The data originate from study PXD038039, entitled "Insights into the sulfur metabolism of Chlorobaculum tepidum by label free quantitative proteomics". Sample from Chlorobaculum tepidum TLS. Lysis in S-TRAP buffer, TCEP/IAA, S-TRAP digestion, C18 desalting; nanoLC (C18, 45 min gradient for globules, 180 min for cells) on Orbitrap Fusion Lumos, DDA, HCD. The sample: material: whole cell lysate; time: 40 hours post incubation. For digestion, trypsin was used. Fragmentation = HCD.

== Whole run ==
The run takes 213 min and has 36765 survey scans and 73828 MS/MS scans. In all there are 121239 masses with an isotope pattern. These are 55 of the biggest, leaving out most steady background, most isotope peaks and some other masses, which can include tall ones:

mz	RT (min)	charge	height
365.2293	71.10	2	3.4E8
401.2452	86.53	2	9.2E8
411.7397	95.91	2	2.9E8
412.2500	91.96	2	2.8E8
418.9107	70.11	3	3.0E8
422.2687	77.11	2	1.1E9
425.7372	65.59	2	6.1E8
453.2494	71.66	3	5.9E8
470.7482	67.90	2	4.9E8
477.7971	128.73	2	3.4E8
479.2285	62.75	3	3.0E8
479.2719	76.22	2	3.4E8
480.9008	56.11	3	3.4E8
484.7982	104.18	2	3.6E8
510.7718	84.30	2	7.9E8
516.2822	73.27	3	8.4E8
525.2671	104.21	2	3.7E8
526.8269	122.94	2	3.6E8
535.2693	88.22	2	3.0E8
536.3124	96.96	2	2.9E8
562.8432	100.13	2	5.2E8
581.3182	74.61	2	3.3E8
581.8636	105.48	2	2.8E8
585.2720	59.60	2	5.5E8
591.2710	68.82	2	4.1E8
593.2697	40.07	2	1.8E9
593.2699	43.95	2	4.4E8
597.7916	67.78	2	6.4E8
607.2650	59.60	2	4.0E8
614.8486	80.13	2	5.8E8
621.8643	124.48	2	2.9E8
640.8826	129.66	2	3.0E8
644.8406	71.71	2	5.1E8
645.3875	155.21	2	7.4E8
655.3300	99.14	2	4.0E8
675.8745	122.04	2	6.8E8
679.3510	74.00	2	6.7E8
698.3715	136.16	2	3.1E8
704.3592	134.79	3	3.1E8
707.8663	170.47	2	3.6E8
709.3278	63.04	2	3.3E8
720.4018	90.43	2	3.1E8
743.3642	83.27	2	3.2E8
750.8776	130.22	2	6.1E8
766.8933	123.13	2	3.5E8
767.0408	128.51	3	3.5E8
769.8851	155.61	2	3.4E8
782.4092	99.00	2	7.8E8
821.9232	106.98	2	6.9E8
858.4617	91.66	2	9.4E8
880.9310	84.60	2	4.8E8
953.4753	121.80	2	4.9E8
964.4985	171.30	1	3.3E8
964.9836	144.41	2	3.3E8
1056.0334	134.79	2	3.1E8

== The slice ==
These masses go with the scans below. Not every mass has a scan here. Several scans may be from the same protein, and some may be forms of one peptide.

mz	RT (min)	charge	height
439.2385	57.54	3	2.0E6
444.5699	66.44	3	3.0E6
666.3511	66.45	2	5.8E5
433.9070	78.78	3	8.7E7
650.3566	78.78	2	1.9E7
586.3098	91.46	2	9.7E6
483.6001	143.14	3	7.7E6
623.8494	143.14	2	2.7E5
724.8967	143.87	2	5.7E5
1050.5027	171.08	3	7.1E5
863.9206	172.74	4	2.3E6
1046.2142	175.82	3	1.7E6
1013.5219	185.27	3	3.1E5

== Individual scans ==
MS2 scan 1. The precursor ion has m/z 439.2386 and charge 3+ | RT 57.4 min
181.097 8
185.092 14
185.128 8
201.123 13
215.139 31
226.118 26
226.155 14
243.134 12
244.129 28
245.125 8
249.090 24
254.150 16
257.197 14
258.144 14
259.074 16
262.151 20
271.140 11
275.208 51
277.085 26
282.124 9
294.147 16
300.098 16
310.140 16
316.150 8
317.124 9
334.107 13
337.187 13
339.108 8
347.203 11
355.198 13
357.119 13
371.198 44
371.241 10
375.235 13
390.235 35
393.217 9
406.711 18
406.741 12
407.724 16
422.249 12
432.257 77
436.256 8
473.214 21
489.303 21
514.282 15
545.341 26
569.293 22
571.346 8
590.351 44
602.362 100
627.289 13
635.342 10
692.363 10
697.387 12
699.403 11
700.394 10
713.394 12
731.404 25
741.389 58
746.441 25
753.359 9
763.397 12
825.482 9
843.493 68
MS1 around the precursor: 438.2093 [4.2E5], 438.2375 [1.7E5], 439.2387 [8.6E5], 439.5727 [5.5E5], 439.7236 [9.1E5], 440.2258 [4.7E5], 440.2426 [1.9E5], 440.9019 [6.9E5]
Top hit: VGNW[Oxidation]PGVTVDKK
Match probability: 0.90
Lower-ranked matches: none in contention
Peak annotations: 275.208 -> y2, 390.235 -> y3, 489.303 -> y4, 590.351 -> y5, 746.441 -> y7, 843.493 -> y8, 422.249 -> y8++, 271.140 -> b3, 473.214 -> b4, 627.289 -> b6, 257.197 -> y2-H2O, 825.482 -> y8-H2O, 514.282 -> y9-H2O++, 254.150 -> PGV internal, 258.144 -> GVT internal, 316.150 -> TVD internal, 355.198 -> PGVT internal, 569.293 -> PGVTVD internal

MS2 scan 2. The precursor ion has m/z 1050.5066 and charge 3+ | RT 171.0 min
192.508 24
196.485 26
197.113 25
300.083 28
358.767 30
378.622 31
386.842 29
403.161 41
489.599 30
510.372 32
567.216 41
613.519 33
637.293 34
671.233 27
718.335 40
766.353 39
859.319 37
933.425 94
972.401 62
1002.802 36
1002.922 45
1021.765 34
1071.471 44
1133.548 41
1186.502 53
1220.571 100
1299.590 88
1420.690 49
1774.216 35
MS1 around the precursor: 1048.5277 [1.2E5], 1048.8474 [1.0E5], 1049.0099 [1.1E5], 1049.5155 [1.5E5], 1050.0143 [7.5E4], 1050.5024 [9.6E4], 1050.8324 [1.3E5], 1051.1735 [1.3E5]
Top hit: HDGQEYELVDLPGIYSLSSLSQDEEVAR
Match probability: 0.90
Lower-ranked matches: none in contention
Peak annotations: 718.335 -> y6, 933.425 -> y8, 1133.548 -> y10, 1220.571 -> y11, 1420.690 -> y13, 567.216 -> b5, 859.319 -> b7, 972.401 -> b8, 1071.471 -> b9, 1186.502 -> b10, 1299.590 -> b11

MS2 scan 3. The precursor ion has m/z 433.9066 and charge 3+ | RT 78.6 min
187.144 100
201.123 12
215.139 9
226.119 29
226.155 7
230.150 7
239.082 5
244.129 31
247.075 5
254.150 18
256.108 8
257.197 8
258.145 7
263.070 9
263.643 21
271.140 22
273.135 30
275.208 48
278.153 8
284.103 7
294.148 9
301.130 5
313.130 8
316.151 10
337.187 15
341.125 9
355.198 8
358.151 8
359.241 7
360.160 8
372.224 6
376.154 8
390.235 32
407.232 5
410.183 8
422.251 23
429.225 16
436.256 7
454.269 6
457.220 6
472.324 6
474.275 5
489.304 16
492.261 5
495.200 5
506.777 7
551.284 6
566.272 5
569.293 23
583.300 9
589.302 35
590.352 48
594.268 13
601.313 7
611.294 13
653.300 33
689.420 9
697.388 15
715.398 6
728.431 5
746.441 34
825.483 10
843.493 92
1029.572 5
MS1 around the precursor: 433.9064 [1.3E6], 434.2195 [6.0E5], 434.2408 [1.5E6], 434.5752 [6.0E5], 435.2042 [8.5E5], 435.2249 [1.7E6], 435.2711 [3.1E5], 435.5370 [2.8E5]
Compared with scan 1, this peptide measures about 16.00 Da lighter. Recurring here: that scan's b3, y2, y3, y4, y5, y7, y8 and y8++. Moved by the same mass: scan 1's b4 to 457.220, b6 to 611.294.
Top hit: VGNWPGVTVDKK
Match probability: 0.99
Lower-ranked matches: none in contention
Peak annotations: 275.208 -> y2, 390.235 -> y3, 489.304 -> y4, 590.352 -> y5, 689.420 -> y6, 746.441 -> y7, 843.493 -> y8, 422.251 -> y8++, 1029.572 -> y9, 271.140 -> b3, 457.220 -> b4, 611.294 -> b6, 257.197 -> y2-H2O, 372.224 -> y3-H2O, 728.431 -> y7-H2O, 825.483 -> y8-H2O, 506.777 -> y9-NH3++, 594.268 -> b6-NH3, 429.225 -> a4, 583.300 -> a6, 254.150 -> PGV internal, 258.145 -> GVT internal, 316.151 -> TVD internal, 355.198 -> PGVT internal, 358.151 -> GNW internal, 454.269 -> PGVTV internal, 569.293 -> PGVTVD internal

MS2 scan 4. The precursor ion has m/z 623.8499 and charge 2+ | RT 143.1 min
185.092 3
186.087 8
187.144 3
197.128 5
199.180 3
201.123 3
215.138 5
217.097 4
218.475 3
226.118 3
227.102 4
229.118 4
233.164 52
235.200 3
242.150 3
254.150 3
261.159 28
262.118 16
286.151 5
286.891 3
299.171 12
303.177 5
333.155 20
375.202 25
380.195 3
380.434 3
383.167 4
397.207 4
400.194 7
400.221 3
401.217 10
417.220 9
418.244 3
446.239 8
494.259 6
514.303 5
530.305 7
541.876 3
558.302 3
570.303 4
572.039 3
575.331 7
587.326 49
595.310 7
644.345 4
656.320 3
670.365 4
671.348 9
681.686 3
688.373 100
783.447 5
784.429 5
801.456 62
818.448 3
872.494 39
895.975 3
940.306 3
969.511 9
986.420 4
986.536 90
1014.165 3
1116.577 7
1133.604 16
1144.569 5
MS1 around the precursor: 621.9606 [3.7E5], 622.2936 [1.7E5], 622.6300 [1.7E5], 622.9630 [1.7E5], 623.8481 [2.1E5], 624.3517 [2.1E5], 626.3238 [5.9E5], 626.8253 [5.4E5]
Top hit: IFNALTGLNQR
Match probability: 0.99
Lower-ranked matches: none in contention
Peak annotations: 303.177 -> y2, 417.220 -> y3, 530.305 -> y4, 587.326 -> y5, 688.373 -> y6, 801.456 -> y7, 872.494 -> y8, 986.536 -> y9, 1133.604 -> y10, 261.159 -> b2, 375.202 -> b3, 446.239 -> b4, 286.151 -> y2-NH3, 400.194 -> y3-NH3, 570.303 -> y5-NH3, 670.365 -> y6-H2O, 671.348 -> y6-NH3, 783.447 -> y7-H2O, 784.429 -> y7-NH3, 969.511 -> y9-NH3, 1116.577 -> y10-NH3, 558.302 -> y10-H2O++, 233.164 -> a2, 418.244 -> a4, 186.087 -> NA internal, 187.144 -> LT-CO internal, 197.128 -> LT-H2O internal, 215.138 -> LT internal, 262.118 -> FN internal, 299.171 -> NAL internal, 333.155 -> FNA internal, 400.221 -> NALT internal

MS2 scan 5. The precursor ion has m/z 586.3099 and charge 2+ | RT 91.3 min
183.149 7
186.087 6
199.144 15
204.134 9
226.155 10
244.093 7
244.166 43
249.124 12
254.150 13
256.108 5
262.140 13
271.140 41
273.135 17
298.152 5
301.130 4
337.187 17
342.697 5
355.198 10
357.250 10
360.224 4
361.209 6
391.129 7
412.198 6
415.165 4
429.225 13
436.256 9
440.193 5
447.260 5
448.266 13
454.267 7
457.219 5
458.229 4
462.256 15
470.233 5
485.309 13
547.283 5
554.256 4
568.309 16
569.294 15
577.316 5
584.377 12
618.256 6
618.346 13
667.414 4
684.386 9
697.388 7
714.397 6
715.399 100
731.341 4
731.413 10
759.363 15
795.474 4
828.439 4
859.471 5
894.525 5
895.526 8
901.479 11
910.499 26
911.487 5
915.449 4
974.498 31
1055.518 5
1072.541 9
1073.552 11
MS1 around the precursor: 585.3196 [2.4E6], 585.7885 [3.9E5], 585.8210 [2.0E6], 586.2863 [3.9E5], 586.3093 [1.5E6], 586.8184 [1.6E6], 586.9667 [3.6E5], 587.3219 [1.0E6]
Against scan 3, the neutral mass is about 128.09 Da lighter. Shared peaks include scan 3's b3 and b4. Shifted by that mass: that scan's y3 to 262.140 (y2 here), y4 to 361.209 (y3 here), y5 to 462.256 (y4 here), y7 to 618.346 (y6 here), y8 to 715.399 (y7 here).
Top hit: VGNWPGVTVDK
Match probability: 0.99
Lower-ranked matches: none in contention
Peak annotations: 262.140 -> y2, 361.209 -> y3, 462.256 -> y4, 618.346 -> y6, 715.399 -> y7, 901.479 -> y8, 1072.541 -> y10, 271.140 -> b3, 457.219 -> b4, 697.388 -> y7-H2O, 1055.518 -> y10-NH3, 440.193 -> b4-NH3, 429.225 -> a4, 254.150 -> PGV internal, 355.198 -> PGVT internal, 454.267 -> PGVTV internal, 569.294 -> PGVTVD internal, 1073.552 -> y10 13C
Probable co-eluting peptide: VVDQM[Oxidation]VGALPK/2 at m/z 586.82, with 199.144 -> b2, 244.166 -> y2, 357.250 -> y3, 485.309 -> y5, 584.377 -> y6, 731.413 -> y7, 859.471 -> y8, 974.498 -> y9

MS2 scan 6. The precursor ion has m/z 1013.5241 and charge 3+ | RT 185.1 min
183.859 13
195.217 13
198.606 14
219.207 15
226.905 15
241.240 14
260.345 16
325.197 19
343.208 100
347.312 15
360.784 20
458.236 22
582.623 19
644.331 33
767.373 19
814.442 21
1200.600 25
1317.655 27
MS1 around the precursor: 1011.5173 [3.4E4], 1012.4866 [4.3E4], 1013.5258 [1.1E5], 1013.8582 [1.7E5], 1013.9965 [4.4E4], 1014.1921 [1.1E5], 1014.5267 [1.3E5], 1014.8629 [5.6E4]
Top hit: LLEM[Oxidation]GVPVVVALNMVDAAEEQGISVDPAR
Match probability: 0.30
Lower-ranked matches: LLEMGVPVVVALNM[Oxidation]VDAAEEQGISVDPAR 0.30
Peak annotations under the best match: 343.208 -> y3, 458.236 -> y4, 644.331 -> y6, 814.442 -> y8, 325.197 -> y3-H2O

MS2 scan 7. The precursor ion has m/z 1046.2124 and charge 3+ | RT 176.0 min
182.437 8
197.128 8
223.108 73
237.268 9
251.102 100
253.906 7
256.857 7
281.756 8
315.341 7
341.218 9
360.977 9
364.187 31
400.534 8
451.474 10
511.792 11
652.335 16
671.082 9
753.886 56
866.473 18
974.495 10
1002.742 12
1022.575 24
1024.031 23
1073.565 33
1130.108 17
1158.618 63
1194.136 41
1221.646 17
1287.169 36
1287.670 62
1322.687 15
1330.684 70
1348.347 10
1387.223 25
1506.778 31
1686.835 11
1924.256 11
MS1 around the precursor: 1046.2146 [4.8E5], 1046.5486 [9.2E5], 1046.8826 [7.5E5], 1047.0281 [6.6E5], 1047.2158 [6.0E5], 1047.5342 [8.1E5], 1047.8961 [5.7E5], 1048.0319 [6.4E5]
Top hit: SYILSGEAGLVVNIVDASNPDRNLYLTSR
Match probability: 0.90
Lower-ranked matches: none in contention
Peak annotations: 866.473 -> y7, 1022.575 -> y8, 511.792 -> y8++, 1506.778 -> y13, 753.886 -> y13++, 974.495 -> y17++, 1024.031 -> y18++, 1073.565 -> y19++, 1130.108 -> y20++, 1158.618 -> y21++, 1194.136 -> y22++, 1287.169 -> y24++, 1330.684 -> y25++, 1387.223 -> y26++, 251.102 -> b2, 364.187 -> b3, 223.108 -> a2, 341.218 -> AGLV internal, 1287.670 -> y24++ 13C

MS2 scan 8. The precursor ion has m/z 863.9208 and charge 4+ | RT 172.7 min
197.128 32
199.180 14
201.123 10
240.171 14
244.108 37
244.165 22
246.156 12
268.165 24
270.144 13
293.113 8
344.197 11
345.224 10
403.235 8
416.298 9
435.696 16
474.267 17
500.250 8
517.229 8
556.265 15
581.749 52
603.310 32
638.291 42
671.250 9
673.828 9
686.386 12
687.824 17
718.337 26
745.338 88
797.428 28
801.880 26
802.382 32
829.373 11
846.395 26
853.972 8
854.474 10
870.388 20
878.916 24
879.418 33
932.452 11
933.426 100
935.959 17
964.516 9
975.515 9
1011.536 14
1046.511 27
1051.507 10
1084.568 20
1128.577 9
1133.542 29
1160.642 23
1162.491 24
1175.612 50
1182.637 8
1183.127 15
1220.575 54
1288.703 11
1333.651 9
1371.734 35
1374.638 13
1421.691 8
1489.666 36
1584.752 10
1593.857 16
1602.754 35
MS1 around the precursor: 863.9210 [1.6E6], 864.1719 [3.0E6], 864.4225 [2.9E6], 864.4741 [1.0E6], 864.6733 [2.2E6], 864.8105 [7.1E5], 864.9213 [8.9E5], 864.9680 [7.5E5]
Compared with scan 2, this peptide measures about 303.16 Da heavier. The peaks in common include scan 2's y6, y8, y10 and y11. Shifted by that mass: scan 2's b5 to 870.388 (b7 here), b7 to 1162.491 (b9 here), b9 to 1374.638 (b11 here), b10 to 1489.666 (b12 here), b11 to 1602.754 (b13 here).
Top hit: FRHDGQEYELVDLPGIYSLSSLSQDEEVAR
Match probability: 0.99
Lower-ranked matches: none in contention
Peak annotations: 246.156 -> y2, 345.224 -> y3, 474.267 -> y4, 603.310 -> y5, 718.337 -> y6, 846.395 -> y7, 933.426 -> y8, 1046.511 -> y9, 1133.542 -> y10, 1220.575 -> y11, 1333.651 -> y12, 556.265 -> b4, 870.388 -> b7, 435.696 -> b7++, 517.229 -> b8++, 1162.491 -> b9, 581.749 -> b9++, 638.291 -> b10++, 1374.638 -> b11, 687.824 -> b11++, 1489.666 -> b12, 745.338 -> b12++, 1602.754 -> b13, 801.880 -> b13++, 878.916 -> b15++, 829.373 -> y7-NH3, 1584.752 -> b13-H2O, 1051.507 -> b18-H2O++, 201.123 -> SL internal, 268.165 -> LPG internal, 293.113 -> EY internal, 802.382 -> b13++ 13C, 879.418 -> b15++ 13C

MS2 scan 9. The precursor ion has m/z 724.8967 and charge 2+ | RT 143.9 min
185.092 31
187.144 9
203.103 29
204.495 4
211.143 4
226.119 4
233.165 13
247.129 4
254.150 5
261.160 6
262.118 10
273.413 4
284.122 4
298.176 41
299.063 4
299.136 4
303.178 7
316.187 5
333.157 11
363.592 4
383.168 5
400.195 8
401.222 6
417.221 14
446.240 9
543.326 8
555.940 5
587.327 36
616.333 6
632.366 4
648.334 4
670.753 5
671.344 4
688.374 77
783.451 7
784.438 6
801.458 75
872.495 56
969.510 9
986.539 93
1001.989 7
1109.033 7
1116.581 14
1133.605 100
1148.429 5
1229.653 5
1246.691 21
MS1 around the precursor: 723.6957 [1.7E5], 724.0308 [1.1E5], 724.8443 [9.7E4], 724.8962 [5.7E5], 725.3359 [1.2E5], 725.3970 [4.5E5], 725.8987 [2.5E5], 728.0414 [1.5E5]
Against scan 4, this peptide measures about 202.09 Da heavier. The peaks in common include that scan's y2, y3, y5, y6, y7, y8, y9 and y10. Moved by the same mass: scan 4's b4 to 648.334 (b6 here).
Top hit: TTIFNALTGLNQR
Match probability: 0.99
Lower-ranked matches: none in contention
Peak annotations: 303.178 -> y2, 417.221 -> y3, 587.327 -> y5, 688.374 -> y6, 801.458 -> y7, 872.495 -> y8, 986.539 -> y9, 1133.605 -> y10, 1246.691 -> y11, 203.103 -> b2, 316.187 -> b3, 648.334 -> b6, 400.195 -> y3-NH3, 671.344 -> y6-NH3, 783.451 -> y7-H2O, 784.438 -> y7-NH3, 969.510 -> y9-NH3, 1116.581 -> y10-NH3, 1229.653 -> y11-NH3, 185.092 -> b2-H2O, 298.176 -> b3-H2O, 233.165 -> IF-CO internal, 261.160 -> IF internal, 262.118 -> FN internal, 333.157 -> FNA internal, 446.240 -> IFNA internal

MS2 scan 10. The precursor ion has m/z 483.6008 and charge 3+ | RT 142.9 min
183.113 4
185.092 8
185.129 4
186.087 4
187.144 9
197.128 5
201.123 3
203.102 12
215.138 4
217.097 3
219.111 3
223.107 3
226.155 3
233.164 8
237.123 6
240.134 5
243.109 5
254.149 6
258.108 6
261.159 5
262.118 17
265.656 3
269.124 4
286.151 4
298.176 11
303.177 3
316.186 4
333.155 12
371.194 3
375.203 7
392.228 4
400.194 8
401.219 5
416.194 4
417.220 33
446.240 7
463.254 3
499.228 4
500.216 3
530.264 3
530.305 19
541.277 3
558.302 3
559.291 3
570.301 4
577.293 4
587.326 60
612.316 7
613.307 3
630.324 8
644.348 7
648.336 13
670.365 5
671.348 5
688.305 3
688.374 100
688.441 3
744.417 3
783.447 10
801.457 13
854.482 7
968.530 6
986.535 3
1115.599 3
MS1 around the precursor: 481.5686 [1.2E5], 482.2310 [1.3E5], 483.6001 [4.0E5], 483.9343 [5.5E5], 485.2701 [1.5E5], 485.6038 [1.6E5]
Same neutral mass as scan 9, in a different charge state. Recurring here: scan 9's b3, b6, y2, y3, y5, y6, y7 and y9.
Top hit: TTIFNALTGLNQR
Match probability: 0.99
Lower-ranked matches: none in contention
Peak annotations: 303.177 -> y2, 417.220 -> y3, 530.305 -> y4, 265.656 -> y4++, 587.326 -> y5, 688.374 -> y6, 801.457 -> y7, 986.535 -> y9, 203.102 -> b2, 316.186 -> b3, 463.254 -> b4, 577.293 -> b5, 648.336 -> b6, 286.151 -> y2-NH3, 400.194 -> y3-NH3, 570.301 -> y5-NH3, 670.365 -> y6-H2O, 671.348 -> y6-NH3, 783.447 -> y7-H2O, 392.228 -> y7-H2O++, 854.482 -> y8-H2O, 968.530 -> y9-H2O, 1115.599 -> y10-H2O, 558.302 -> y10-H2O++, 185.092 -> b2-H2O, 298.176 -> b3-H2O, 559.291 -> b5-H2O, 630.324 -> b6-H2O, 185.129 -> AL internal, 186.087 -> NA internal, 187.144 -> TI-CO internal, 197.128 -> TI-H2O internal, 215.138 -> TI internal, 233.164 -> IF-CO internal, 243.109 -> NQ internal, 261.159 -> IF internal, 262.118 -> FN internal, 333.155 -> FNA internal, 375.203 -> IFN internal, 446.240 -> IFNA internal

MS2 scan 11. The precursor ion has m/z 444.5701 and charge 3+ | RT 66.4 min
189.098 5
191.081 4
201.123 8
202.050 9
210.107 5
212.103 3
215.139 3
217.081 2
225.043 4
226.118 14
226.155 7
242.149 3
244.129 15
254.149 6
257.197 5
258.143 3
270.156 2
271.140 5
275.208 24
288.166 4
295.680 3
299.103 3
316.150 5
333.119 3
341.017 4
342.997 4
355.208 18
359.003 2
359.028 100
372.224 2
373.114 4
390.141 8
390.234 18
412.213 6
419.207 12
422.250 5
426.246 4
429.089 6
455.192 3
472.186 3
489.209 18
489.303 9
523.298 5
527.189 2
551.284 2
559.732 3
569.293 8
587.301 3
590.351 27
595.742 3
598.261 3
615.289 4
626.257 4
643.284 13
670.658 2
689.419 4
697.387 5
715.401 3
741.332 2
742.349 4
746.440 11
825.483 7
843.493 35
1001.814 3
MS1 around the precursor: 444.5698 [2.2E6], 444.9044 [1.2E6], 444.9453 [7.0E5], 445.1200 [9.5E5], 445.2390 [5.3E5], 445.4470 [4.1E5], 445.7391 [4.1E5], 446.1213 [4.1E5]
Against scan 3, the neutral mass is about 31.99 Da heavier. The peaks in common include scan 3's y2, y3, y4, y5, y6, y7, y8 and y8++. Shifted by that mass: scan 3's b4 to 489.209, b6 to 643.284.
Top hit: VGNW[Dioxidation]PGVTVDKK
Match probability: 0.90
Lower-ranked matches: none in contention
Peak annotations: 275.208 -> y2, 390.234 -> y3, 489.303 -> y4, 590.351 -> y5, 295.680 -> y5++, 689.419 -> y6, 746.440 -> y7, 843.493 -> y8, 422.250 -> y8++, 271.140 -> b3, 489.209 -> b4, 643.284 -> b6, 742.349 -> b7, 257.197 -> y2-H2O, 372.224 -> y3-H2O, 825.483 -> y8-H2O, 472.186 -> b4-NH3, 626.257 -> b6-NH3, 615.289 -> a6, 254.149 -> PGV internal, 258.143 -> GVT internal, 316.150 -> TVD internal, 390.141 -> GNW[Dioxidation] internal, 569.293 -> PGVTVD internal

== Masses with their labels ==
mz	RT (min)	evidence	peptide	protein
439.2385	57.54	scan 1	VGNW[Oxidation]PGVTVDKK	feoB-1
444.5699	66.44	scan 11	VGNW[Dioxidation]PGVTVDKK	feoB-1
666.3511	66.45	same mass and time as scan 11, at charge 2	VGNW[Dioxidation]PGVTVDKK	feoB-1
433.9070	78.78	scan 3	VGNWPGVTVDKK	feoB-1
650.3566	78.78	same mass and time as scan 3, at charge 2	VGNWPGVTVDKK	feoB-1
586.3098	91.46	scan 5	VGNWPGVTVDK	feoB-1
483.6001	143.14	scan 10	TTIFNALTGLNQR	feoB-1
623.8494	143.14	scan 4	IFNALTGLNQR	feoB-1
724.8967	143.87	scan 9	TTIFNALTGLNQR	feoB-1
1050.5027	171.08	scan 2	HDGQEYELVDLPGIYSLSSLSQDEEVAR	feoB-1
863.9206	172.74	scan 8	FRHDGQEYELVDLPGIYSLSSLSQDEEVAR	feoB-1
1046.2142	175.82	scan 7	SYILSGEAGLVVNIVDASNPDRNLYLTSR	feoB-1
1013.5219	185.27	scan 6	LLEM[Oxidation]GVPVVVALNMVDAAEEQGISVDPAR (only a guess)	feoB-1, if the peptide is right

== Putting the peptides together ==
- Scans 1, 2, 3, 4, 5, 7, 8, 9, 10 and 11: 7 peptides of Ferrous iron transport protein B (feoB-1, Q8KBP3). These scans cover residues 34-58 and 62-120 of its 791 residues. Scan 6 may belong here too.